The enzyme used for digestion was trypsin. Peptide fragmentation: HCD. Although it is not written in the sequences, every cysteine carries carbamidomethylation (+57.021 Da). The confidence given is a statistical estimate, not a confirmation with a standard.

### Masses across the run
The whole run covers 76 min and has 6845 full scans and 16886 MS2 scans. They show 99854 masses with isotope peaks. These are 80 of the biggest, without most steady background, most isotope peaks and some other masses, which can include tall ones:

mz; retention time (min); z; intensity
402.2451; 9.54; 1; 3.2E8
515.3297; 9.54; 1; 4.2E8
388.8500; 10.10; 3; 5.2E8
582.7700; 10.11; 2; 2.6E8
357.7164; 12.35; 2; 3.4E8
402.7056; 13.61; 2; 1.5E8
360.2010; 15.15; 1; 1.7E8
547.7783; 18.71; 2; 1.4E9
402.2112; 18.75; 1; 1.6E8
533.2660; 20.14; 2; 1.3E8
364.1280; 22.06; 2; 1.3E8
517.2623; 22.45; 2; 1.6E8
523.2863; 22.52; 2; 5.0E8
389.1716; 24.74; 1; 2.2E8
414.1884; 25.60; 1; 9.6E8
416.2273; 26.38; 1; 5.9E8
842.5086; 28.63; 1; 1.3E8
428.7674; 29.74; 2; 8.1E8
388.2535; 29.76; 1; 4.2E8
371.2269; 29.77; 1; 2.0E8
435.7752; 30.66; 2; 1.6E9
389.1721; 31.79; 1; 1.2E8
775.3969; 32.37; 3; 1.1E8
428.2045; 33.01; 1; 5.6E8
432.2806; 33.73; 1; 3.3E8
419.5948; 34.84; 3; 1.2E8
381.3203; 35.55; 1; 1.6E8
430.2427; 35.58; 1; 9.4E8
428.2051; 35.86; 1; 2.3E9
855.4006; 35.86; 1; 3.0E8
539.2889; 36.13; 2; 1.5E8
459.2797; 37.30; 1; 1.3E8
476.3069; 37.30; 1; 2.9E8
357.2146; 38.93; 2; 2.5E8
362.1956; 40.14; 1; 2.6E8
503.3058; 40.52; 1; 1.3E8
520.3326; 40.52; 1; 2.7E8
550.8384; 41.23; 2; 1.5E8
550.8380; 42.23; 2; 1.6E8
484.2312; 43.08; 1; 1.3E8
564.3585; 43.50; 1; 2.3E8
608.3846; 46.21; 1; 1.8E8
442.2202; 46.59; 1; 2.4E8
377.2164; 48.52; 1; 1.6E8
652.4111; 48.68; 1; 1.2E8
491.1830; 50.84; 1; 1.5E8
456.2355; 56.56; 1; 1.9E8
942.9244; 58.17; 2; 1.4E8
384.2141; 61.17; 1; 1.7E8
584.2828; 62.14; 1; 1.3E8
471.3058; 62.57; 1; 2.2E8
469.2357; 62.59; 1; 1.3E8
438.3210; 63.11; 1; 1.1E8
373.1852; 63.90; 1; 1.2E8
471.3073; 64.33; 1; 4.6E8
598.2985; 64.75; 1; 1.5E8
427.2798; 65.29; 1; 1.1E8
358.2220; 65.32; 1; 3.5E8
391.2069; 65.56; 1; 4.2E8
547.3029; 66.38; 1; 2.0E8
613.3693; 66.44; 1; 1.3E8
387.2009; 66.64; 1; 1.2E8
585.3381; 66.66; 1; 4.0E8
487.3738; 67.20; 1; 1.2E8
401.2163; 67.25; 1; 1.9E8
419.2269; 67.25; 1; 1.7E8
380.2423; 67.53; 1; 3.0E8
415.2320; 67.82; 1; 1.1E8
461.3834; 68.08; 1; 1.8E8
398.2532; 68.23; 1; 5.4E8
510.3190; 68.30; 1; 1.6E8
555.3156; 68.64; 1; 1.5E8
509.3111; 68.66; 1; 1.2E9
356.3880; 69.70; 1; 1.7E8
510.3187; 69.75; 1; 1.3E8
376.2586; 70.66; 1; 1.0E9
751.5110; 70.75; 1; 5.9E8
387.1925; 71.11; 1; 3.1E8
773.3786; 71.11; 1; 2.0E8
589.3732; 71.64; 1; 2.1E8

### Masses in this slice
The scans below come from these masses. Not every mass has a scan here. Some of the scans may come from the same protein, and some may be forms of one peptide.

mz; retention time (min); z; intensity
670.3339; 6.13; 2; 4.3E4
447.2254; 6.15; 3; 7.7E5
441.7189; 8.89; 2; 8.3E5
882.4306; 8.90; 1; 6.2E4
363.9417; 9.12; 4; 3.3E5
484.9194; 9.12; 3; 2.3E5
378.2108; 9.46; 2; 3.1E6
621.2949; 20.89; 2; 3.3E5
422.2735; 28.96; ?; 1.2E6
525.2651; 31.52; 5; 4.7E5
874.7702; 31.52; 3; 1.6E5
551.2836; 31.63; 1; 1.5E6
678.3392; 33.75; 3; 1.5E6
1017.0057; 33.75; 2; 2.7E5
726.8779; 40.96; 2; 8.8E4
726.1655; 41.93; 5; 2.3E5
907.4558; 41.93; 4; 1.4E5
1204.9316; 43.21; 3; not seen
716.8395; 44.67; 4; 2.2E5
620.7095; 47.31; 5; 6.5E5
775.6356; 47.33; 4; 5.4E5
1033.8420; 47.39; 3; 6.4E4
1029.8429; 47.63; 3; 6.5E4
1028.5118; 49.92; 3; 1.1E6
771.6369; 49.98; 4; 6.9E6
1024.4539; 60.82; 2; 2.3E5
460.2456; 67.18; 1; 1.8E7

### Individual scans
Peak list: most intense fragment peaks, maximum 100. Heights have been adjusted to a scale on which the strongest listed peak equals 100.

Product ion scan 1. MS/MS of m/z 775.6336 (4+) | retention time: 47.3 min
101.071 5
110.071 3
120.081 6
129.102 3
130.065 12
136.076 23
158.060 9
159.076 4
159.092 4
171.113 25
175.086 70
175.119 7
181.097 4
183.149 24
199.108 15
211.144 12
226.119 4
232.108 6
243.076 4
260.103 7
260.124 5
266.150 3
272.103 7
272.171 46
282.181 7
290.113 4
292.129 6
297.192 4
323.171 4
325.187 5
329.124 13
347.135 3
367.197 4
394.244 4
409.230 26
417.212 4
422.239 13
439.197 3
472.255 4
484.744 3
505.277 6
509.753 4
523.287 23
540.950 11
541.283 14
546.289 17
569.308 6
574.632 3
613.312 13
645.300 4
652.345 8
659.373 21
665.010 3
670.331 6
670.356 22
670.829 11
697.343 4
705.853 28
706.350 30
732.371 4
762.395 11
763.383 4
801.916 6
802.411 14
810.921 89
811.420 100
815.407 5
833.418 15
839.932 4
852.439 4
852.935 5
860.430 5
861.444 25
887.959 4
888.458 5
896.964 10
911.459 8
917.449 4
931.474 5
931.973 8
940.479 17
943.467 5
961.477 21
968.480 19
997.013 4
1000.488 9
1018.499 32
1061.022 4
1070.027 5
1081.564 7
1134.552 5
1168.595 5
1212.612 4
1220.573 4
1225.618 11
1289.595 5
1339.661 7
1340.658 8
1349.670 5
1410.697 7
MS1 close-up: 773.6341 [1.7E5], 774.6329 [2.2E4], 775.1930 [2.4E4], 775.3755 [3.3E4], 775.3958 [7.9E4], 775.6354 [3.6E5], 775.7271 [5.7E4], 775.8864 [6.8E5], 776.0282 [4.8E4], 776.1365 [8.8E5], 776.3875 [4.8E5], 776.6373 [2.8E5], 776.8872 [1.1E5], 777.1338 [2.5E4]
Marked peaks: [(101.071, "immonium Q"), (110.071, "immonium H"), (120.081, "immonium F"), (136.076, "immonium Y"), (159.076, "int. SA"), (159.092, "immonium W"), (171.113, "a2"), (175.119, "y1"), (181.097, "b2-H2O"), (183.149, "int. PI-CO"), (199.108, "b2"), (211.144, "int. PI"), (226.119, "int. PAG"), (232.108, "int. GW[+15.9949]-CO"), (260.103, "int. GW[+15.9949]"), (260.124, "int. SAT"), (266.150, "int. PPA"), (272.103, "int. W[+15.9949]S-H2O"), (272.171, "y2"), (282.181, "int. PIA"), (290.113, "int. W[+15.9949]S"), (292.129, "int. YQ"), (323.171, "int. PPAG"), (325.187, "int. PAGV"), (329.124, "int. GW[+15.9949]S-H2O"), (347.135, "int. GW[+15.9949]S"), (367.197, "b4"), (409.230, "y3"), (422.239, "int. PPAGV"), (439.197, "int. FYQ"), (472.255, "int. PAGVF"), (484.744, "y8 2+"), (505.277, "b6-H2O"), (523.287, "b6"), (540.950, "y15 3+"), (541.283, "y9 2+"), (546.289, "y4"), (569.308, "int. PPAGVF"), (574.632, "y16 3+"), (613.312, "y11 2+"), (652.345, "b7-H2O"), (659.373, "y5"), (670.331, "y12 2+"), (670.356, "b7"), (697.343, "y13-NH3 2+"), (705.853, "y13 2+"), (706.350, "y13 2+ isotope"), (762.395, "y14 2+"), (801.916, "y15-H2O 2+"), (802.411, "y15-NH3 2+"), (810.921, "y15 2+"), (811.420, "y15 2+ isotope"), (815.407, "b8-H2O"), (833.418, "b8"), (852.439, "y16-H2O 2+"), (852.935, "y16-NH3 2+"), (861.444, "y16 2+"), (887.959, "y17-H2O 2+"), (888.458, "y17-NH3 2+"), (896.964, "y17 2+"), (911.459, "y7"), (931.474, "y18-H2O 2+"), (931.973, "y18-NH3 2+"), (940.479, "y18 2+"), (961.477, "b9"), (968.480, "y8"), (1000.488, "b10-H2O"), (1018.499, "b10"), (1061.022, "y20-H2O 2+"), (1070.027, "y20 2+"), (1081.564, "y9"), (1168.595, "y10"), (1220.573, "b11"), (1225.618, "y11"), (1289.595, "b12-H2O"), (1339.661, "y12"), (1340.658, "y12 isotope"), (1410.697, "y13")]
Putative peptide: TPPAGVFYQGW[+15.9949]SATPIANGSLGHDIHHPR 0.85; alternatively anything else 0.15

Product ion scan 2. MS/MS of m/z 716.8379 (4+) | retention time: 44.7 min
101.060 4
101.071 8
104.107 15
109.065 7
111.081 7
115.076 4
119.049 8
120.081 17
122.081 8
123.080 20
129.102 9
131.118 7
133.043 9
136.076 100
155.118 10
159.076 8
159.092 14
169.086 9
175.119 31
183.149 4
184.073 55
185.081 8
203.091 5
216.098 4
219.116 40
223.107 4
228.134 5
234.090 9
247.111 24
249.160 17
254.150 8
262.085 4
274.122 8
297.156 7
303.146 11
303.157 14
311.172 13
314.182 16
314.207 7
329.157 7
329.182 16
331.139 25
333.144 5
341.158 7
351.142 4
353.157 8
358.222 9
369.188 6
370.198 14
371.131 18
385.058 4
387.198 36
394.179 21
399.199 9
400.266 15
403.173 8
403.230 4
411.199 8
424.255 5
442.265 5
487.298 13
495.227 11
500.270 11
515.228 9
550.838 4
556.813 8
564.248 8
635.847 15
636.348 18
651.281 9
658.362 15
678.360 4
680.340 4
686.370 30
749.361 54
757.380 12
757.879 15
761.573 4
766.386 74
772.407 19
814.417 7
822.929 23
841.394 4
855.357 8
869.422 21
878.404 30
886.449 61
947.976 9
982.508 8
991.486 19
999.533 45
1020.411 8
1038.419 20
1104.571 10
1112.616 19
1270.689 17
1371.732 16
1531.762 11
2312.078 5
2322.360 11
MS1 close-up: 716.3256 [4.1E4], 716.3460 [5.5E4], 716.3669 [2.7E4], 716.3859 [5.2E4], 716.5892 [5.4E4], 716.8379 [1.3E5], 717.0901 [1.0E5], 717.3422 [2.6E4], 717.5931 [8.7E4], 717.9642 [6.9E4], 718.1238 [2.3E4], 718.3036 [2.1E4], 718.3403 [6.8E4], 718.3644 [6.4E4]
Marked peaks: [(120.081, "immonium F"), (133.043, "immonium C(cam)"), (136.076, "immonium Y"), (159.076, "int. SA"), (175.119, "y1"), (219.116, "a2"), (228.134, "int. LN"), (234.090, "int. CT-CO"), (247.111, "b2"), (262.085, "int. CT"), (274.122, "int. IC"), (394.179, "b3"), (399.199, "int. LNNG"), (400.266, "y3"), (442.265, "int. TLLN"), (487.298, "y4"), (495.227, "b4"), (500.270, "y9 2+"), (556.813, "y10 2+"), (564.248, "b5-H2O"), (635.847, "y12 2+"), (636.348, "y12 2+ isotope"), (651.281, "b6-H2O"), (658.362, "y6"), (686.370, "y13 2+"), (757.380, "y14-H2O 2+"), (757.879, "y14-NH3 2+"), (766.386, "y14 2+"), (772.407, "y7"), (814.417, "y15-NH3 2+"), (822.929, "y15 2+"), (855.357, "b8"), (869.422, "y8-NH3"), (886.449, "y8"), (947.976, "y17 2+"), (982.508, "y9-NH3"), (999.533, "y9"), (1038.419, "b11-H2O"), (1112.616, "y10"), (1270.689, "y12"), (1371.732, "y13"), (1531.762, "y14")]
Putative peptide: M[+15.9949]VFTSSADGGSYICTGTLLNNGNSPKR with an M+1 precursor 0.99

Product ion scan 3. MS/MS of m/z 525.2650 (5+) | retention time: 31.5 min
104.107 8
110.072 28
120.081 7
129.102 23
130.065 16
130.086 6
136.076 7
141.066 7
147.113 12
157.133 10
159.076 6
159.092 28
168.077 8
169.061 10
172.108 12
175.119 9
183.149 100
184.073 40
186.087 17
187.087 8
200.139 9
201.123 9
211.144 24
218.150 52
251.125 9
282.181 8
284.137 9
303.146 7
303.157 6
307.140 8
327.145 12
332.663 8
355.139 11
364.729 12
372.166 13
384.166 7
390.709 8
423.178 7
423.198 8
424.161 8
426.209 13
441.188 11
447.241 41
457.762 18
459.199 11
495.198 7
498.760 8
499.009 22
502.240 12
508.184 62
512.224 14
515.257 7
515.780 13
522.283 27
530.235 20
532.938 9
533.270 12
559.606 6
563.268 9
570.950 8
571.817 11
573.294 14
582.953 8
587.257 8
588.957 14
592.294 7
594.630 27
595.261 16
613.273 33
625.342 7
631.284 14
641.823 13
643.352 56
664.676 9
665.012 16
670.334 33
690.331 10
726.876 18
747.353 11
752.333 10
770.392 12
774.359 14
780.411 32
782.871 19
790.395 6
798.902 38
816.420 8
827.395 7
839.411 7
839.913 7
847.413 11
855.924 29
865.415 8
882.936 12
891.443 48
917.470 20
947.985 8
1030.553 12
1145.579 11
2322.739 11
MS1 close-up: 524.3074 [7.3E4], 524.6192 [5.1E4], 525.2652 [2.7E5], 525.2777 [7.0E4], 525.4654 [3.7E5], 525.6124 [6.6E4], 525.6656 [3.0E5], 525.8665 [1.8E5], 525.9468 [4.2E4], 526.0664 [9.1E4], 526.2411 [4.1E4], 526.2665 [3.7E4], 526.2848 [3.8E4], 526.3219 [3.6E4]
Marked peaks: [(110.072, "immonium H"), (129.102, "y1-H2O"), (130.086, "y1-NH3"), (141.066, "int. SA-H2O"), (147.113, "y1"), (159.076, "int. SA"), (159.092, "immonium W"), (168.077, "b2-H2O"), (169.061, "b2-NH3"), (183.149, "int. PI-CO"), (186.087, "b2"), (187.087, "y4-NH3 2+"), (200.139, "y2-H2O"), (201.123, "y2-NH3"), (211.144, "int. PI"), (218.150, "y2"), (282.181, "int. PIA"), (355.139, "b3-NH3"), (372.166, "b3"), (390.709, "y7 2+"), (423.198, "int. LGHD"), (426.209, "int. PRGD"), (441.188, "b4-H2O"), (459.199, "b4"), (502.240, "a5"), (512.224, "b5-H2O"), (515.780, "y9 2+"), (530.235, "b5"), (532.938, "y15 3+"), (533.270, "y15 3+ isotope"), (570.950, "y16 3+"), (573.294, "y10 2+"), (594.630, "y17 3+"), (613.273, "b6-H2O"), (625.342, "y6-H2O"), (631.284, "b6"), (641.823, "y11 2+"), (643.352, "y6"), (664.676, "y19 3+"), (665.012, "y19 3+ isotope"), (670.334, "y12 2+"), (726.876, "y13 2+"), (770.392, "y14 2+"), (780.411, "y7"), (790.395, "y15-NH3 2+"), (798.902, "y15 2+"), (847.413, "y16-NH3 2+"), (855.924, "y16 2+"), (882.936, "y17-NH3 2+"), (891.443, "y17 2+"), (917.470, "y8"), (947.985, "y18 2+"), (1030.553, "y9"), (1145.579, "y10")]
Putative peptide: QGWSATPIANGSLGHDIHHPRGDAK 0.99

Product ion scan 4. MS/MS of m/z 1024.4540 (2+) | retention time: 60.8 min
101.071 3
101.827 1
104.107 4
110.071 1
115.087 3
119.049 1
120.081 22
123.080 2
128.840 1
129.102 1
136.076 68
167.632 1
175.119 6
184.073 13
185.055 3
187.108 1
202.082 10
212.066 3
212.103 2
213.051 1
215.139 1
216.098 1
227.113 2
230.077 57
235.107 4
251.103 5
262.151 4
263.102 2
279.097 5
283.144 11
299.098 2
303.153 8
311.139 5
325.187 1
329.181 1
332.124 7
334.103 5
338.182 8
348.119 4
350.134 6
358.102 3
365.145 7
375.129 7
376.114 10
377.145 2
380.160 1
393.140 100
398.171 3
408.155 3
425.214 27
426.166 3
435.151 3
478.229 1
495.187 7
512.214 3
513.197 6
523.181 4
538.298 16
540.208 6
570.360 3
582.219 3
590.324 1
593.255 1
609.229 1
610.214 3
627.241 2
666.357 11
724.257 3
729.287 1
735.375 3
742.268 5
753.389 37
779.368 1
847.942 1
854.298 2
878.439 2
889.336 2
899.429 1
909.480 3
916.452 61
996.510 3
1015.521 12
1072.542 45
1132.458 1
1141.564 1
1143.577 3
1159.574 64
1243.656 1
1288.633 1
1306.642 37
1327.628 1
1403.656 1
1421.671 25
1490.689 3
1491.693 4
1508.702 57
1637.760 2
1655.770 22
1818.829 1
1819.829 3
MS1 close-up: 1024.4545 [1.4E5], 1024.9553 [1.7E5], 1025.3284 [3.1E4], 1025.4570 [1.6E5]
Marked peaks: [(101.071, "immonium Q"), (120.081, "immonium F"), (136.076, "immonium Y"), (202.082, "a2"), (212.066, "b2-H2O"), (213.051, "b2-NH3"), (216.098, "int. SQ"), (230.077, "b2"), (235.107, "int. FS"), (251.103, "int. YS"), (263.102, "int. DF"), (279.097, "int. DY"), (283.144, "int. YF-CO"), (311.139, "int. YF"), (329.181, "int. SQI"), (332.124, "int. FSD-H2O"), (338.182, "y2"), (350.134, "int. FSD"), (365.145, "a3"), (375.129, "b3-H2O"), (376.114, "b3-NH3"), (380.160, "int. YFS-H2O"), (393.140, "b3"), (398.171, "int. YFS"), (425.214, "y3"), (426.166, "int. DYF"), (478.229, "int. VYSQ"), (512.214, "a4"), (513.197, "int. DYFS"), (523.181, "b4-NH3"), (538.298, "y4"), (540.208, "b4"), (609.229, "b5-H2O"), (610.214, "b5-NH3"), (627.241, "b5"), (666.357, "y5"), (724.257, "b6-H2O"), (735.375, "y6-H2O"), (742.268, "b6"), (753.389, "y6"), (889.336, "b7"), (899.429, "y7-NH3"), (916.452, "y7"), (1015.521, "y8"), (1072.542, "y9"), (1132.458, "b10"), (1141.564, "y10-H2O"), (1159.574, "y10"), (1288.633, "y11-H2O"), (1306.642, "y11"), (1403.656, "y12-H2O"), (1421.671, "y12"), (1490.689, "y13-H2O"), (1491.693, "y13-H2O isotope"), (1508.702, "y13"), (1637.760, "y14-H2O"), (1655.770, "y14"), (1818.829, "y15")]
Putative peptide: NDYFSDFSGVYSQISRY 0.99

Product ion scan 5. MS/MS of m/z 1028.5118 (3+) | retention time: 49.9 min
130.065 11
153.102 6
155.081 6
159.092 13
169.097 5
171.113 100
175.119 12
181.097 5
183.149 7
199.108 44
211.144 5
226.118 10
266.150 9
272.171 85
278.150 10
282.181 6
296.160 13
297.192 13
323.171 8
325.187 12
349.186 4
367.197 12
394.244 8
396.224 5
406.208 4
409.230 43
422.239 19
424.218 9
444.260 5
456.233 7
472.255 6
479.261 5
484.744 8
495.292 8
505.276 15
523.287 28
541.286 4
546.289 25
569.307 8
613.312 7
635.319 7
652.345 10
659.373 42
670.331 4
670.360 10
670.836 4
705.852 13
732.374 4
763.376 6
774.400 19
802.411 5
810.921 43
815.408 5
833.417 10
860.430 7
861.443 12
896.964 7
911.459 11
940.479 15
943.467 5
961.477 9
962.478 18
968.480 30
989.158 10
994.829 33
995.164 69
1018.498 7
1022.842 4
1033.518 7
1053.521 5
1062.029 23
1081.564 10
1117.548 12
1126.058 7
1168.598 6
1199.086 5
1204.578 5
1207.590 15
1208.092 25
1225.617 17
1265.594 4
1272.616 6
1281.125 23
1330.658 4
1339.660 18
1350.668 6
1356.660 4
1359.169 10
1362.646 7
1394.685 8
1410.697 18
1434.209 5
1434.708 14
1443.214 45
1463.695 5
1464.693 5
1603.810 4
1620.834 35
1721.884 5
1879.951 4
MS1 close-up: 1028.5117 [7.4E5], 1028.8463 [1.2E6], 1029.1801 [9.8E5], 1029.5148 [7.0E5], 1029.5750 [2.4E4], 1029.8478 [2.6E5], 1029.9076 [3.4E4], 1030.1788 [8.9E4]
Against scan 1, the neutral mass is about 15.99 Da lighter. The peaks in common include that scan's y12, y12 2+, y13, y13 2+, y15 2+, y16 2+, y17 2+ and y18 2+. Moved by the same mass, divided by the ion's charge: that scan's b11 to 1204.578, y20 2+ to 1062.029.
Marked peaks: [(159.092, "immonium W"), (169.097, "int. PA"), (171.113, "a2"), (175.119, "y1"), (181.097, "b2-H2O"), (183.149, "int. PI-CO"), (199.108, "b2"), (211.144, "int. PI"), (226.118, "int. PAG"), (266.150, "int. PPA"), (272.171, "y2"), (278.150, "b3-H2O"), (282.181, "int. PIA"), (296.160, "b3"), (323.171, "int. PPAG"), (325.187, "int. PAGV"), (349.186, "b4-H2O"), (367.197, "b4"), (396.224, "a5"), (406.208, "b5-H2O"), (409.230, "y3"), (422.239, "int. PPAGV"), (424.218, "b5"), (456.233, "y7 2+"), (472.255, "int. PAGVF"), (484.744, "y8 2+"), (495.292, "a6"), (505.276, "b6-H2O"), (523.287, "b6"), (541.286, "y9 2+"), (546.289, "y4"), (569.307, "int. PPAGVF"), (613.312, "y11 2+"), (635.319, "int. PAGVFY"), (652.345, "b7-H2O"), (659.373, "y5"), (670.331, "y12 2+"), (670.360, "b7"), (670.836, "y12 2+ isotope"), (705.852, "y13 2+"), (774.400, "y6"), (802.411, "y15-NH3 2+"), (810.921, "y15 2+"), (815.408, "b8-H2O"), (833.417, "b8"), (861.443, "y16 2+"), (896.964, "y17 2+"), (911.459, "y7"), (940.479, "y18 2+"), (943.467, "b9-H2O"), (961.477, "b9"), (962.478, "y27 3+"), (968.480, "y8"), (994.829, "y28 3+"), (995.164, "y28 3+ isotope"), (1018.498, "b10"), (1022.842, "precursor-NH3 3+"), (1033.518, "y19 2+"), (1053.521, "y20-NH3 2+"), (1062.029, "y20 2+"), (1081.564, "y9"), (1117.548, "y21-NH3 2+"), (1126.058, "y21 2+"), (1168.598, "y10"), (1199.086, "y22-NH3 2+"), (1204.578, "b11"), (1207.590, "y22 2+"), (1208.092, "y22 2+ isotope"), (1225.617, "y11"), (1272.616, "y23-NH3 2+"), (1281.125, "y23 2+"), (1330.658, "y24 2+"), (1339.660, "y12"), (1350.668, "y25-NH3 2+"), (1359.169, "y25 2+"), (1362.646, "b13"), (1394.685, "y26 2+"), (1410.697, "y13"), (1434.209, "y27-H2O 2+"), (1434.708, "y27-NH3 2+"), (1443.214, "y27 2+"), (1463.695, "b14"), (1464.693, "b14 isotope"), (1603.810, "y15-NH3"), (1620.834, "y15"), (1721.884, "y16"), (1879.951, "y18")]
Putative peptide: TPPAGVFYQGWSATPIANGSLGHDIHHPR 0.99

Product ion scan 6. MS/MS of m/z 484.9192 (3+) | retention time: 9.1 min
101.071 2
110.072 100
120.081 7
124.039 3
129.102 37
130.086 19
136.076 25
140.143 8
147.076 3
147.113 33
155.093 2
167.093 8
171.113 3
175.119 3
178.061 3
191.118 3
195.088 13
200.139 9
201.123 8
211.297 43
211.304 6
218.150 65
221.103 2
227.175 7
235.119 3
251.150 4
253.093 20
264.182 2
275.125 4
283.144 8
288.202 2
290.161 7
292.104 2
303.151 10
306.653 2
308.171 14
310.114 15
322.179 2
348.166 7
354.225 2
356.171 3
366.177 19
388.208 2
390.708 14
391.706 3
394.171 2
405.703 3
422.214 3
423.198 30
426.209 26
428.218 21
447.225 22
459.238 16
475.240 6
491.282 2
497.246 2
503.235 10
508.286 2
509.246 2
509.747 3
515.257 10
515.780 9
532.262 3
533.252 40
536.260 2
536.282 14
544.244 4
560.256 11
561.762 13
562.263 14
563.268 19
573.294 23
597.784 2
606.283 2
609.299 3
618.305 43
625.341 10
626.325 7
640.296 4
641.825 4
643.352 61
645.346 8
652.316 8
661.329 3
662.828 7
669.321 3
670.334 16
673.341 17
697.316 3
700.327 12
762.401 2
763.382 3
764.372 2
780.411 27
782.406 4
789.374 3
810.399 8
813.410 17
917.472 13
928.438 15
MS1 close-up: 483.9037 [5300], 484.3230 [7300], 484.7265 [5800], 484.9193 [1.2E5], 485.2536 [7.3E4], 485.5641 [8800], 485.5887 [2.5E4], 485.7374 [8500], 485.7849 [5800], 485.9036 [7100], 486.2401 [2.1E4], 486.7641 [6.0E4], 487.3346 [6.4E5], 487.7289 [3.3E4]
Compared with scan 3, this peptide measures about 1169.55 Da lighter. Shared peaks include scan 3's y6, y7, y7 2+, y8, y9 2+, y10 2+, y11 2+ and y12 2+.
Marked peaks: [(110.072, "immonium H"), (129.102, "y1-H2O"), (130.086, "y1-NH3"), (147.113, "y1"), (167.093, "y3 2+"), (171.113, "b2"), (195.088, "int. GH"), (200.139, "y2-H2O"), (201.123, "y2-NH3"), (218.150, "y2"), (235.119, "int. HP"), (251.150, "int. IH"), (253.093, "int. HD"), (275.125, "int. HH"), (290.161, "b3-H2O"), (308.171, "b3"), (310.114, "int. GHD"), (322.179, "y6 2+"), (366.177, "int. HDI"), (388.208, "int. IHH"), (390.708, "y7 2+"), (405.703, "b7 2+"), (423.198, "b4"), (426.209, "int. PRGD"), (428.218, "y11 3+"), (447.225, "y12 3+"), (459.238, "y8 2+"), (497.246, "int. PRGDA"), (503.235, "int. HDIH"), (508.286, "a5"), (515.780, "y9 2+"), (536.282, "b5"), (573.294, "y10 2+"), (609.299, "b11-H2O 2+"), (618.305, "b11 2+"), (625.341, "y6-H2O"), (626.325, "y6-NH3"), (641.825, "y11 2+"), (643.352, "y6"), (645.346, "a6"), (661.329, "y12-H2O 2+"), (670.334, "y12 2+"), (673.341, "b6"), (762.401, "y7-H2O"), (763.382, "y7-NH3"), (780.411, "y7"), (782.406, "a7"), (810.399, "b7"), (917.472, "y8")]
Putative peptide: LGHDIHHPRGDAK 0.99

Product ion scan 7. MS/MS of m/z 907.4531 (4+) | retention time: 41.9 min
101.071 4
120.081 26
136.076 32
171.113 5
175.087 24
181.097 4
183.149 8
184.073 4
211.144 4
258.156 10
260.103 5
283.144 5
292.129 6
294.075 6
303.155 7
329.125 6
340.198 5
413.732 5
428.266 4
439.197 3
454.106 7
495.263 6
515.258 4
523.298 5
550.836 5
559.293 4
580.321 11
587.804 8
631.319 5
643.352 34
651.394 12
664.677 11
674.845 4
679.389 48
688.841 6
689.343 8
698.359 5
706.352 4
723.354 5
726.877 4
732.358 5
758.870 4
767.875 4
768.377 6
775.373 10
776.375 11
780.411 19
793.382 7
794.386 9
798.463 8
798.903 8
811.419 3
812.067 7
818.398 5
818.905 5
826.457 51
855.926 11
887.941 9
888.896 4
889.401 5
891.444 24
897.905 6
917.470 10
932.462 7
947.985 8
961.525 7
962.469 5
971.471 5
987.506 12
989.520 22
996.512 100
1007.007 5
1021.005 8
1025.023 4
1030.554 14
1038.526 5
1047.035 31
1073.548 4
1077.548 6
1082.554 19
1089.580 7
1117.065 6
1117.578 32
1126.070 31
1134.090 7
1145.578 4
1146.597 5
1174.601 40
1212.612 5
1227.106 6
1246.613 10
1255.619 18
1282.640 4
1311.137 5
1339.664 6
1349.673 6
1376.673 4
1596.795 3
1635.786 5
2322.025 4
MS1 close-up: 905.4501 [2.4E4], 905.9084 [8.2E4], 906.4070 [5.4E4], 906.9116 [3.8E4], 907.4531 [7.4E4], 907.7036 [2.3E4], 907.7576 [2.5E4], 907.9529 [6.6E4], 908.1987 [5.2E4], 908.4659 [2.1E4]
Compared with scan 3, this peptide measures about 1004.49 Da heavier. Shared peaks include that scan's y9, y10, y13 2+, y15 2+, y16 2+, y17 2+, y18 2+ and y19 3+. Shifted by that mass: that scan's b3 to 1376.673 (b12 here), b6 to 1635.786 (b15 here).
Marked peaks: [(101.071, "immonium Q"), (120.081, "immonium F"), (136.076, "immonium Y"), (171.113, "int. LG"), (183.149, "int. PI-CO"), (211.144, "int. PI"), (258.156, "b2"), (260.103, "int. GW[+15.9949]"), (292.129, "int. YQ"), (340.198, "b7 2+"), (413.732, "b8 2+"), (439.197, "int. FYQ"), (495.263, "b9 2+"), (523.298, "b5"), (559.293, "b10 2+"), (580.321, "b6"), (587.804, "b11 2+"), (643.352, "y6"), (651.394, "a7"), (664.677, "y19 3+"), (679.389, "b7"), (688.841, "b12 2+"), (689.343, "b12 2+ isotope"), (698.359, "y20 3+"), (723.354, "b13-H2O 2+"), (726.877, "y13 2+"), (732.358, "b13 2+"), (758.870, "b14-H2O 2+"), (767.875, "b14 2+"), (768.377, "b14 2+ isotope"), (780.411, "y7"), (798.463, "a8"), (798.903, "y15 2+"), (818.398, "b15 2+"), (818.905, "y31 4+"), (826.457, "b8"), (855.926, "y16 2+"), (891.444, "y17 2+"), (917.470, "y8"), (947.985, "y18 2+"), (961.525, "a9"), (987.506, "y19-H2O 2+"), (989.520, "b9"), (996.512, "y19 2+"), (1007.007, "b19-H2O 2+"), (1030.554, "y9"), (1038.526, "y20-NH3 2+"), (1047.035, "y20 2+"), (1073.548, "y21-H2O 2+"), (1082.554, "y21 2+"), (1089.580, "a10"), (1117.065, "y22-H2O 2+"), (1117.578, "b10"), (1126.070, "y22 2+"), (1145.578, "y10"), (1146.597, "a11"), (1174.601, "b11"), (1227.106, "y23 2+"), (1246.613, "y24-H2O 2+"), (1255.619, "y24 2+"), (1282.640, "y11"), (1311.137, "y25-NH3 2+"), (1339.664, "y12"), (1376.673, "b12"), (1596.795, "y15"), (1635.786, "b15")]
Putative peptide: RTPPAGVFYQGW[+15.9949]SATPIANGSLGHDIHHPRGDAK 0.90

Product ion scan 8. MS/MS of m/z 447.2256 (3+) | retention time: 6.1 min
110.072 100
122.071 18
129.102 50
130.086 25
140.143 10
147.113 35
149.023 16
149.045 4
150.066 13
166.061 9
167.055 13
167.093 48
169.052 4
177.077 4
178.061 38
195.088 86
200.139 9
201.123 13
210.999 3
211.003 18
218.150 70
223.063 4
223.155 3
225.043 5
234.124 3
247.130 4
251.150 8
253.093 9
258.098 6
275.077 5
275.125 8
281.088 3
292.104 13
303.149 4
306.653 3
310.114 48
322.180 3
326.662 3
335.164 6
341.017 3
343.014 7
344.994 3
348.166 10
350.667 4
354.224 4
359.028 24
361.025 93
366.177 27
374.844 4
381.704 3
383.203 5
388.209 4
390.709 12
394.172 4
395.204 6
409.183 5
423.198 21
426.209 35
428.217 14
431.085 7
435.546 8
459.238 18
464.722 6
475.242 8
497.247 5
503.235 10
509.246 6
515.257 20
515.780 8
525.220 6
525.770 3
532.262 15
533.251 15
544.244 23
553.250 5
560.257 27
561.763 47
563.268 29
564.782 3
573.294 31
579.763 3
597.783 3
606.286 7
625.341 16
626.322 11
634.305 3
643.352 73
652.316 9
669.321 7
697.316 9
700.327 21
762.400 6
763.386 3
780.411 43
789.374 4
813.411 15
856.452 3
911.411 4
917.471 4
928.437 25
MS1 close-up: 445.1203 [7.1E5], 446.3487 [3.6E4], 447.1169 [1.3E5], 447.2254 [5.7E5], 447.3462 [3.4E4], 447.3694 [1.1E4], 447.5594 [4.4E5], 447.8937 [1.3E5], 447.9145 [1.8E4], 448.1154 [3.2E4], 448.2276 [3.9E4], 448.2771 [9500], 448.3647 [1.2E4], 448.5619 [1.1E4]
Compared with scan 6, the neutral mass is about 113.08 Da lighter. The peaks in common include that scan's y6 2+, y7, y7 2+, y8, y8 2+, y9 2+, y10 2+ and y11 3+. Shifted by that mass: that scan's b3 to 195.088 (b2 here), b4 to 310.114 (b3 here), b5 to 423.198 (b4 here), b6 to 560.257 (b5 here), b7 to 697.316 (b6 here).
Marked peaks: [(110.072, "immonium H"), (129.102, "y1-H2O"), (130.086, "y1-NH3"), (147.113, "y1"), (167.093, "y3 2+"), (177.077, "b2-H2O"), (195.088, "b2"), (200.139, "y2-H2O"), (201.123, "y2-NH3"), (218.150, "y2"), (223.155, "int. IH-CO"), (247.130, "int. HH-CO"), (251.150, "int. IH"), (253.093, "int. HD"), (275.125, "int. HH"), (292.104, "b3-H2O"), (310.114, "b3"), (322.180, "y6 2+"), (366.177, "int. HDI"), (381.704, "y7-H2O 2+"), (388.209, "int. IHH"), (390.709, "y7 2+"), (395.204, "a4"), (423.198, "b4"), (426.209, "int. PRGD"), (428.217, "y11 3+"), (459.238, "y8 2+"), (497.247, "int. PRGDA"), (503.235, "int. HDIH"), (515.780, "y9 2+"), (532.262, "a5"), (553.250, "b10-NH3 2+"), (560.257, "b5"), (561.763, "b10 2+"), (564.782, "y10-NH3 2+"), (573.294, "y10 2+"), (625.341, "y6-H2O"), (626.322, "y6-NH3"), (643.352, "y6"), (669.321, "a6"), (697.316, "b6"), (762.400, "y7-H2O"), (763.386, "y7-NH3"), (780.411, "y7"), (917.471, "y8")]
Putative peptide: GHDIHHPRGDAK 0.99

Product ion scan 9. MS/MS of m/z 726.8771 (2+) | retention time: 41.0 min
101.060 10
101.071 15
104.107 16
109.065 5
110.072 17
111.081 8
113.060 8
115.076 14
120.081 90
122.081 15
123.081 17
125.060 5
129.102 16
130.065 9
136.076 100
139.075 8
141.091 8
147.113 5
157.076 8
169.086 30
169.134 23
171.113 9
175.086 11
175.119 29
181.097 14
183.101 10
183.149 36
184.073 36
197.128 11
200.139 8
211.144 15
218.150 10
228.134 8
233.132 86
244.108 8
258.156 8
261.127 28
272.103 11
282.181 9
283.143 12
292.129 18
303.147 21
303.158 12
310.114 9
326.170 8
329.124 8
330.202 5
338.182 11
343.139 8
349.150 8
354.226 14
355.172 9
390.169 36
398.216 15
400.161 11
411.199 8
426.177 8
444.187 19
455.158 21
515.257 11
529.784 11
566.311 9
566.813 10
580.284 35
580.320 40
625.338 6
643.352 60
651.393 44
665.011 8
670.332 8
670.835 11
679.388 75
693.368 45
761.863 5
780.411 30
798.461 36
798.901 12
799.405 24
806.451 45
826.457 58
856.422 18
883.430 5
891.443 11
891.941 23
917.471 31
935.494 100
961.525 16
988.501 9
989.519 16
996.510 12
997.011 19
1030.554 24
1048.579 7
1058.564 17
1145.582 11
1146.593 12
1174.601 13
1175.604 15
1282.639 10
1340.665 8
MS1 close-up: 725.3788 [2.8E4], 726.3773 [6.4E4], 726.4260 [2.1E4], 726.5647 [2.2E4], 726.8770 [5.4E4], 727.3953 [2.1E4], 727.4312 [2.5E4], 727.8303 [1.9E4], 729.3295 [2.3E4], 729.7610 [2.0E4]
Same neutral mass as scan 6, at another charge, but 32 min later. Recurring here: scan 6's b2, y1, y2, y6, y7, y8 and y12 2+.
Marked peaks: [(110.072, "immonium H"), (129.102, "y1-H2O"), (147.113, "y1"), (171.113, "b2"), (200.139, "y2-H2O"), (218.150, "y2"), (625.338, "y6-H2O"), (643.352, "y6"), (670.332, "y12 2+"), (670.835, "y12 2+ isotope"), (780.411, "y7"), (917.471, "y8"), (1030.554, "y9"), (1145.582, "y10"), (1146.593, "y10 isotope"), (1282.639, "y11")]
Putative peptide: LGHDIHHPRGDAK 0.90

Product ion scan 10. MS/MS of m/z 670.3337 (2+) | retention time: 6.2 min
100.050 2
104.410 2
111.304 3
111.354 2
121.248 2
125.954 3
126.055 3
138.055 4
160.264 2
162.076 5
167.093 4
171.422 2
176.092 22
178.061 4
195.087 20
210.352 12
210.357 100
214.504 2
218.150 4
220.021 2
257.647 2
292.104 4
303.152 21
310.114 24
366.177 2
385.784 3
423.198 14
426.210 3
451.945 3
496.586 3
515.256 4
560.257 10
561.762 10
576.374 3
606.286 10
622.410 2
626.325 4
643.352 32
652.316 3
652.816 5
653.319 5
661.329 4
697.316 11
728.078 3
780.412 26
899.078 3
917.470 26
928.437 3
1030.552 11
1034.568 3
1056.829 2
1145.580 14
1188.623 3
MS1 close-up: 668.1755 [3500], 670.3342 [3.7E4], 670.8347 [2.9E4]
The same neutral mass as scan 8, at another charge and at about the same time. Recurring here: scan 8's b4, b5, b6, b10 2+, y2, y6, y7 and y8.
Marked peaks: [(167.093, "a2"), (195.087, "b2"), (218.150, "y2"), (292.104, "b3-H2O"), (310.114, "b3"), (366.177, "int. HDI"), (423.198, "b4"), (426.210, "int. PRGD"), (560.257, "b5"), (561.762, "b10 2+"), (626.325, "y6-NH3"), (643.352, "y6"), (661.329, "precursor-H2O 2+"), (697.316, "b6"), (780.412, "y7"), (917.470, "y8"), (1030.552, "y9"), (1145.580, "y10")]
Putative peptide: GHDIHHPRGDAK 0.99

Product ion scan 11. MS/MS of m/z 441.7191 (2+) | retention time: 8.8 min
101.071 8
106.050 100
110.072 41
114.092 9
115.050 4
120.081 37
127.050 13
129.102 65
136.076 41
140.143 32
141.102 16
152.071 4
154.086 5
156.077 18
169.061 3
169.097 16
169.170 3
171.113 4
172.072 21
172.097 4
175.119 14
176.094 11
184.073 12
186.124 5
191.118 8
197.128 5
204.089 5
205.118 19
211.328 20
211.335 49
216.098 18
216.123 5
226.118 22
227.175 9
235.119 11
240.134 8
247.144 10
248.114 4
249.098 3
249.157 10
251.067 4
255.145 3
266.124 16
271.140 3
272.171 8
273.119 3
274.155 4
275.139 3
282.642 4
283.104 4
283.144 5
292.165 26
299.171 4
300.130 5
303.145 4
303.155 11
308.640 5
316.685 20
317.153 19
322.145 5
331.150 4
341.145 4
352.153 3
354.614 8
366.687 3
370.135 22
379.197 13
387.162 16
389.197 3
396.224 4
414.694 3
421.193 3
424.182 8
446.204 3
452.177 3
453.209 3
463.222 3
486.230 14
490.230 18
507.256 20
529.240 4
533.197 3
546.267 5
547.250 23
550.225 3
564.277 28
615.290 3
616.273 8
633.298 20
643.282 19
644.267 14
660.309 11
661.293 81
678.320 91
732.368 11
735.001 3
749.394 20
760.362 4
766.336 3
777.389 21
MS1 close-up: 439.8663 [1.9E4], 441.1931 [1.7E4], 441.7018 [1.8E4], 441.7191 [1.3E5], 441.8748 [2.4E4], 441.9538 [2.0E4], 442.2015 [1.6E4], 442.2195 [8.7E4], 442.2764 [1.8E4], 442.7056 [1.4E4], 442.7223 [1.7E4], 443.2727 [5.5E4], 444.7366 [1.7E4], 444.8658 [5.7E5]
Marked peaks: [(101.071, "immonium Q"), (106.050, "y1"), (136.076, "immonium Y"), (205.118, "y2"), (271.140, "int. GNV"), (273.119, "int. SQG"), (274.155, "b2-H2O"), (275.139, "b2-NH3"), (282.642, "b5 2+"), (292.165, "b2"), (300.130, "int. QGN"), (331.150, "b6-NH3 2+"), (379.197, "b3"), (387.162, "int. SQGN"), (389.197, "b7 2+"), (486.230, "y5-H2O"), (490.230, "b4-NH3"), (507.256, "b4"), (546.267, "b5-H2O"), (547.250, "b5-NH3"), (564.277, "b5"), (660.309, "b6-H2O"), (661.293, "b6-NH3"), (678.320, "b6"), (749.394, "a7"), (760.362, "b7-NH3"), (777.389, "b7")]
Putative peptide: KYSQGNVS 0.98

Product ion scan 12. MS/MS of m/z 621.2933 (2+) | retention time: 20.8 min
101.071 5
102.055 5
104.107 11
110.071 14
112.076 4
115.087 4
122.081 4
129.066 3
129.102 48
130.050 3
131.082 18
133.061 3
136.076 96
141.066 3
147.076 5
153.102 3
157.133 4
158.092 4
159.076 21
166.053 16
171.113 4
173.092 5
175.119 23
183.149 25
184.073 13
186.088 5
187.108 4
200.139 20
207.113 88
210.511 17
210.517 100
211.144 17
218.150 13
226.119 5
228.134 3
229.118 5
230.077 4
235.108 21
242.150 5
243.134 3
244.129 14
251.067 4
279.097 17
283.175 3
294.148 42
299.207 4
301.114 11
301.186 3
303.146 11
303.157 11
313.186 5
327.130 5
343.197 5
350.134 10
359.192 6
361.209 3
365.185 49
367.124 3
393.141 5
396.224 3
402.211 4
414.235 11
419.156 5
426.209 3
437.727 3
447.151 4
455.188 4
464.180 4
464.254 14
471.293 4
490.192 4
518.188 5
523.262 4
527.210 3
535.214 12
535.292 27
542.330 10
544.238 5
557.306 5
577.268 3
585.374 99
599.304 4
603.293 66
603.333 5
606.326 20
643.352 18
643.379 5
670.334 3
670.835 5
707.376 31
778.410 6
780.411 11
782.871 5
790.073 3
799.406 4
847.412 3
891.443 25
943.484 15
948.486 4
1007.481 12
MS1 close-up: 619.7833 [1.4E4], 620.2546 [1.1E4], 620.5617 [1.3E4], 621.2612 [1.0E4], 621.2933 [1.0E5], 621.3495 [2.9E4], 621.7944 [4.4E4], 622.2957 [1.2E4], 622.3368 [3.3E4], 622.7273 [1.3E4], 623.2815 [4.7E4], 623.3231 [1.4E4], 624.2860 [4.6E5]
Marked peaks: [(102.055, "y1-CH4SO"), (136.076, "immonium Y"), (166.053, "y1"), (207.113, "a2"), (226.119, "int. ATA-H2O"), (235.108, "b2"), (242.150, "int. AAV"), (244.129, "int. ATA"), (294.148, "y2"), (299.207, "int. VAK"), (301.114, "int. DNA"), (301.186, "y3-CH4SO"), (313.186, "int. AAVA"), (343.197, "int. TAAV"), (350.134, "b3"), (365.185, "y3"), (393.141, "int. YDN"), (437.727, "y9-H2O 2+"), (447.151, "b4-NH3"), (464.180, "b4"), (464.254, "y4"), (471.293, "y5-CH4SO"), (518.188, "b5-NH3"), (535.214, "b5"), (535.292, "y5"), (542.330, "y6-CH4SO"), (577.268, "y11-NH3 2+"), (606.326, "y6"), (643.379, "y7-CH4SO"), (707.376, "y7"), (778.410, "y8"), (943.484, "y10-CH4SO"), (1007.481, "y10")]
Putative peptide: AYDNATAAVAKM[+15.9949] 0.99

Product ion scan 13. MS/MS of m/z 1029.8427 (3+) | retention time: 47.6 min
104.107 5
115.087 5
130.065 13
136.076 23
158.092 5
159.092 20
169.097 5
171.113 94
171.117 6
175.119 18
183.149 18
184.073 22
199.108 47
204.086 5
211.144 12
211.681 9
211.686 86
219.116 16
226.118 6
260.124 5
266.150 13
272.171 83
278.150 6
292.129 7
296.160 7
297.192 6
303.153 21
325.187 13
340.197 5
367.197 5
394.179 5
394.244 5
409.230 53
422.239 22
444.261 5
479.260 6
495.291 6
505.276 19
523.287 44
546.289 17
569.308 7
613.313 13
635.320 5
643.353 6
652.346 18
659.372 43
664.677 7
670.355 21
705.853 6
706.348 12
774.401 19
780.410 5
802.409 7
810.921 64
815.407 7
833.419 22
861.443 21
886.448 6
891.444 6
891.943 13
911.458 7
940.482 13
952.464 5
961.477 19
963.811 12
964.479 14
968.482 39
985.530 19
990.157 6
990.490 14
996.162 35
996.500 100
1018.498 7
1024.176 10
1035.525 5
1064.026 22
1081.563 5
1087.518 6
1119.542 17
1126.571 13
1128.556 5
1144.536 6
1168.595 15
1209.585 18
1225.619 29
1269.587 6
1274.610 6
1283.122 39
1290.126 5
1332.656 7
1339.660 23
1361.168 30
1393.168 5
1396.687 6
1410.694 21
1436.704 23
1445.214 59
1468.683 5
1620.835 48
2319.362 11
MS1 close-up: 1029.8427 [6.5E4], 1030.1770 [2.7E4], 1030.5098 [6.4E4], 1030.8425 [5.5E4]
Compared with scan 5, this peptide measures about 3.99 Da heavier. Recurring here: scan 5's y11 2+, y12, y13, y13 2+, y15, y15 2+, y16 2+ and y18 2+. Moved by the same mass, divided by the ion's charge: scan 5's y19 2+ to 1035.525, y20 2+ to 1064.026, y22 2+ to 1209.585, y23 2+ to 1283.122, y24 2+ to 1332.656.
Marked peaks: [(136.076, "immonium Y"), (158.092, "y1-NH3"), (159.092, "immonium W"), (169.097, "int. PA"), (171.113, "a2"), (175.119, "y1"), (183.149, "int. PI-CO"), (199.108, "b2"), (211.144, "int. PI"), (226.118, "int. PAG"), (260.124, "int. SAT"), (266.150, "int. PPA"), (272.171, "y2"), (278.150, "b3-H2O"), (292.129, "int. YQ"), (296.160, "b3"), (325.187, "int. PAGV"), (367.197, "b4"), (409.230, "y3"), (422.239, "int. PPAGV"), (495.291, "a6"), (505.276, "b6-H2O"), (523.287, "b6"), (546.289, "y4"), (569.308, "int. PPAGVF"), (613.313, "y11 2+"), (635.320, "int. PAGVFY"), (652.346, "b7-H2O"), (659.372, "y5"), (670.355, "b7"), (705.853, "y13 2+"), (774.401, "y6"), (802.409, "y15-NH3 2+"), (810.921, "y15 2+"), (815.407, "b8-H2O"), (833.419, "b8"), (861.443, "y16 2+"), (911.458, "y7"), (940.482, "y18 2+"), (961.477, "b9"), (963.811, "y27 3+"), (968.482, "y8"), (996.162, "y28 3+"), (996.500, "y28 3+ isotope"), (1018.498, "b10"), (1024.176, "precursor-NH3 3+"), (1035.525, "y19 2+"), (1064.026, "y20 2+"), (1081.563, "y9"), (1119.542, "y21-NH3 2+"), (1168.595, "y10"), (1209.585, "y22 2+"), (1225.619, "y11"), (1274.610, "y23-NH3 2+"), (1283.122, "y23 2+"), (1332.656, "y24 2+"), (1339.660, "y12"), (1361.168, "y25 2+"), (1396.687, "y26 2+"), (1410.694, "y13"), (1436.704, "y27-NH3 2+"), (1445.214, "y27 2+"), (1620.835, "y15")]
Putative peptide: TPPAGVFYQGW[+3.9949]SATPIANGSLGHDIHHPR 0.90

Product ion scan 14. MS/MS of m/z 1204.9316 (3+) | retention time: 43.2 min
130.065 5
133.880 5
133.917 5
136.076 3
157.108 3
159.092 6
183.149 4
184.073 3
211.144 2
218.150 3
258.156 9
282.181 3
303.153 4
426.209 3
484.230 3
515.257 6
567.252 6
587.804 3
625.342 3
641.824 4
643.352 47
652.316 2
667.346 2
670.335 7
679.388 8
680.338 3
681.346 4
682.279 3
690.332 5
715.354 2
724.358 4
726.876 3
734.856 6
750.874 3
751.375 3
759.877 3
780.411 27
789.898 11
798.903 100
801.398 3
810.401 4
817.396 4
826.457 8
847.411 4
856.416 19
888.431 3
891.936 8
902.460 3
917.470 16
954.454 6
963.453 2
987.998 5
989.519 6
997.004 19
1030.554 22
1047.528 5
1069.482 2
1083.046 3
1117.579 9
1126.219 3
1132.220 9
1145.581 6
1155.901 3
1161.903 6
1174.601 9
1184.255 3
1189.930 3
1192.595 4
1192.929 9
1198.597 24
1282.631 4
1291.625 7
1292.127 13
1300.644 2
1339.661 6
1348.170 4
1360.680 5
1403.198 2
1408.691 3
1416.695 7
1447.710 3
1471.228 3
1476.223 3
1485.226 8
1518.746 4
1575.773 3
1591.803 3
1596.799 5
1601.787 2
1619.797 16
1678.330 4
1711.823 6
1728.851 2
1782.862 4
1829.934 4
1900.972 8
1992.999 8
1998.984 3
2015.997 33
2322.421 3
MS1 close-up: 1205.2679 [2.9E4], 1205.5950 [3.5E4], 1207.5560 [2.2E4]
Marked peaks: [(136.076, "immonium Y"), (159.092, "immonium W"), (183.149, "int. PI-CO"), (211.144, "int. PI"), (218.150, "y2"), (258.156, "b2"), (282.181, "int. PIA"), (426.209, "int. PRGD"), (587.804, "b11 2+"), (625.342, "y6-H2O"), (641.824, "y11 2+"), (643.352, "y6"), (670.335, "y12 2+"), (679.388, "b7"), (715.354, "b13-H2O 2+"), (724.358, "b13 2+"), (726.876, "y13 2+"), (750.874, "b14-H2O 2+"), (751.375, "b14-H2O 2+ isotope"), (759.877, "b14 2+"), (780.411, "y7"), (789.898, "y15-H2O 2+"), (798.903, "y15 2+"), (801.398, "b15-H2O 2+"), (810.401, "b15 2+"), (826.457, "b8"), (847.411, "y16-H2O 2+"), (856.416, "y16 2+"), (891.936, "y17 2+"), (917.470, "y8"), (987.998, "y19-H2O 2+"), (989.519, "b9"), (997.004, "y19 2+"), (1030.554, "y9"), (1047.528, "y20 2+"), (1083.046, "y21 2+"), (1117.579, "b10"), (1145.581, "y10"), (1174.601, "b11"), (1198.597, "precursor-H2O 3+"), (1282.631, "y11"), (1291.625, "b25 2+"), (1292.127, "b25 2+ isotope"), (1339.661, "y12"), (1348.170, "b26 2+"), (1360.680, "b12"), (1416.695, "b27 2+"), (1447.710, "b13"), (1476.223, "b28-H2O 2+"), (1485.226, "b28 2+"), (1518.746, "b14"), (1591.803, "a15"), (1596.799, "y15"), (1601.787, "b15-H2O"), (1619.797, "b15"), (1711.823, "y16"), (1782.862, "y17"), (1829.934, "b17"), (1900.972, "b18"), (1992.999, "y19"), (1998.984, "b19-NH3"), (2015.997, "b19")]
Putative peptide: RTPPAGVFYQGWSATPIAN[+0.9840]GSLGHDIHHPRGDAK with an M+1 precursor 0.90

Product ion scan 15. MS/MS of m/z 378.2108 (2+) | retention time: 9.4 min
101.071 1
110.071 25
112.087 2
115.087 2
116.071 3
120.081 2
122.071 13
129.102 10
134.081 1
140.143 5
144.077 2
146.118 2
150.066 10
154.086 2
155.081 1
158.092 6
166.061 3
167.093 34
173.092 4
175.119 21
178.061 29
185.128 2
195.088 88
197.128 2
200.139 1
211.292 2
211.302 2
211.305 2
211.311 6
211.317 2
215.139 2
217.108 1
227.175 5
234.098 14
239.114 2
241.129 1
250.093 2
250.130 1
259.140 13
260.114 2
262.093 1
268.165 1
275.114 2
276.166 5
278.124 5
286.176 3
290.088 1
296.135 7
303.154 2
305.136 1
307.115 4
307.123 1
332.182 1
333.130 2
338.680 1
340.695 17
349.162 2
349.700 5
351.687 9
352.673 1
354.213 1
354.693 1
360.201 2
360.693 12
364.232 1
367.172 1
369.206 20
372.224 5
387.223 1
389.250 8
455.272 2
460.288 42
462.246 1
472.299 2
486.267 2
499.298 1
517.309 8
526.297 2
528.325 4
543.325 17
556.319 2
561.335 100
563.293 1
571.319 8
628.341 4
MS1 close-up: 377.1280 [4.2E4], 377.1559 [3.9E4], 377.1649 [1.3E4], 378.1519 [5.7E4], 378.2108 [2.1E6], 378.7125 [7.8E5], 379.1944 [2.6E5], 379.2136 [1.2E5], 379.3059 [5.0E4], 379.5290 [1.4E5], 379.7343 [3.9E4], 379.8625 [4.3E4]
Marked peaks: [(110.071, "immonium H"), (112.087, "immonium R-NH3"), (155.081, "int. TA-H2O"), (158.092, "y1-NH3"), (167.093, "a2"), (173.092, "int. TA"), (175.119, "y1"), (185.128, "int. AL"), (195.088, "b2"), (197.128, "int. LT-H2O"), (215.139, "int. LT"), (239.114, "int. HT"), (259.140, "y2-NH3"), (268.165, "int. TAL-H2O"), (276.166, "y2"), (278.124, "b3-H2O"), (286.176, "int. TAL"), (296.135, "b3"), (340.695, "y6-H2O 2+"), (349.162, "b4-H2O"), (349.700, "y6 2+"), (367.172, "b4"), (369.206, "precursor-H2O 2+"), (372.224, "y3-NH3"), (387.223, "int. TALT"), (389.250, "y3"), (460.288, "y4"), (462.246, "b5-H2O"), (543.325, "y5-H2O"), (561.335, "y5"), (563.293, "b6-H2O")]
Putative peptide: GHTALTR 0.99

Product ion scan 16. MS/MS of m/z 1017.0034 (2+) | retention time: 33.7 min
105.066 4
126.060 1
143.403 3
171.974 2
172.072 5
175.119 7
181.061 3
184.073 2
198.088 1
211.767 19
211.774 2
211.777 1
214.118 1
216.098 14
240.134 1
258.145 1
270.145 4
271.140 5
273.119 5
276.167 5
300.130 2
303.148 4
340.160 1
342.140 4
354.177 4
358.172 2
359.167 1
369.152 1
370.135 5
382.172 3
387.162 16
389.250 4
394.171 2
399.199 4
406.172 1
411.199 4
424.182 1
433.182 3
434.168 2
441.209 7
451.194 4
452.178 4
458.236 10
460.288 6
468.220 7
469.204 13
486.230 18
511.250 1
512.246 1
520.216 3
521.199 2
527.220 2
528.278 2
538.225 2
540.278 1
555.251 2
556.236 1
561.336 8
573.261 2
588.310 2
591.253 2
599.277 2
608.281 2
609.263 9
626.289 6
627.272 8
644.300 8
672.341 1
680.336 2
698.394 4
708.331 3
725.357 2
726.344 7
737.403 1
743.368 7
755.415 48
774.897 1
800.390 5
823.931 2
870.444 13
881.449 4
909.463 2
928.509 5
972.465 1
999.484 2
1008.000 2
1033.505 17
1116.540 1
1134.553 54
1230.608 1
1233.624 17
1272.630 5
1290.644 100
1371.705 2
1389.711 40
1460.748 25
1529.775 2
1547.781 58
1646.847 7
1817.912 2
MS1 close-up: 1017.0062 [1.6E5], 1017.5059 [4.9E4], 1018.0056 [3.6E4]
Relative to scan 15, this peptide measures about 1277.59 Da heavier. Recurring here: that scan's y1, y2, y3, y4 and y5.
Marked peaks: [(172.072, "int. GN"), (175.119, "y1"), (198.088, "b2-H2O"), (214.118, "int. NV"), (216.098, "b2"), (240.134, "int. VSA-H2O"), (258.145, "int. VSA"), (271.140, "int. GNV"), (273.119, "b3"), (276.167, "y2"), (300.130, "int. QGN"), (358.172, "int. GNVS"), (359.167, "a4"), (369.152, "b4-H2O"), (370.135, "b4-NH3"), (387.162, "b4"), (389.250, "y3"), (399.199, "int. QGNV"), (458.236, "a5"), (460.288, "y4"), (468.220, "b5-H2O"), (469.204, "b5-NH3"), (486.230, "b5"), (555.251, "b6-H2O"), (556.236, "b6-NH3"), (561.336, "y5"), (573.261, "b6"), (626.289, "b7-H2O"), (627.272, "b7-NH3"), (644.300, "b7"), (698.394, "y6"), (725.357, "b8-H2O"), (726.344, "b8-NH3"), (737.403, "y7-H2O"), (743.368, "b8"), (755.415, "y7"), (800.390, "b9"), (823.931, "y16 2+"), (870.444, "y8"), (881.449, "b10-H2O"), (909.463, "y18 2+"), (1008.000, "precursor-H2O 2+"), (1033.505, "y9"), (1116.540, "y10-H2O"), (1134.553, "y10"), (1233.624, "y11"), (1272.630, "y12-H2O"), (1290.644, "y12"), (1371.705, "y13-H2O"), (1389.711, "y13"), (1460.748, "y14"), (1529.775, "y15-H2O"), (1547.781, "y15"), (1646.847, "y16"), (1817.912, "y18")]
Putative peptide: SQGNVSAVGVTYDGHTALTR 0.99

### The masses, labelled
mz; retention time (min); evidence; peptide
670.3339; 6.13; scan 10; GHDIHHPRGDAK
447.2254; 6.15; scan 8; GHDIHHPRGDAK
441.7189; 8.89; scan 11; KYSQGNVS
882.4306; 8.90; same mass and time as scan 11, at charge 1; KYSQGNVS
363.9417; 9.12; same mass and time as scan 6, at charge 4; LGHDIHHPRGDAK
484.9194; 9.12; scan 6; LGHDIHHPRGDAK
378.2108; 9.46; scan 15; GHTALTR
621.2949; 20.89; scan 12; AYDNATAAVAKM[+15.9949]
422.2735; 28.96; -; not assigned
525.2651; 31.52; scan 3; QGWSATPIANGSLGHDIHHPRGDAK
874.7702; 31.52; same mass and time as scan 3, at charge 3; QGWSATPIANGSLGHDIHHPRGDAK
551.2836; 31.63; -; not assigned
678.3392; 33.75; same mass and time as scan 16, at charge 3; SQGNVSAVGVTYDGHTALTR
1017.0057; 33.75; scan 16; SQGNVSAVGVTYDGHTALTR
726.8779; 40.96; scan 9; LGHDIHHPRGDAK
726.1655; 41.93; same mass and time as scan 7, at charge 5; RTPPAGVFYQGW[+15.9949]SATPIANGSLGHDIHHPRGDAK
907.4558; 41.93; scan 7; RTPPAGVFYQGW[+15.9949]SATPIANGSLGHDIHHPRGDAK
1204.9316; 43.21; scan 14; RTPPAGVFYQGWSATPIAN[+0.9840]GSLGHDIHHPRGDAK with an M+1 precursor
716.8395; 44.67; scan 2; M[+15.9949]VFTSSADGGSYICTGTLLNNGNSPKR with an M+1 precursor
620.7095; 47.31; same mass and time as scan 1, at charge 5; TPPAGVFYQGW[+15.9949]SATPIANGSLGHDIHHPR
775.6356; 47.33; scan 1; TPPAGVFYQGW[+15.9949]SATPIANGSLGHDIHHPR
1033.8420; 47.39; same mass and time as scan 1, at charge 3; TPPAGVFYQGW[+15.9949]SATPIANGSLGHDIHHPR
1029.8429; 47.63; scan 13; TPPAGVFYQGW[+3.9949]SATPIANGSLGHDIHHPR
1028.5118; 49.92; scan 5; TPPAGVFYQGWSATPIANGSLGHDIHHPR
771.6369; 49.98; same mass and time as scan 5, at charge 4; TPPAGVFYQGWSATPIANGSLGHDIHHPR
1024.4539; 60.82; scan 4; NDYFSDFSGVYSQISRY
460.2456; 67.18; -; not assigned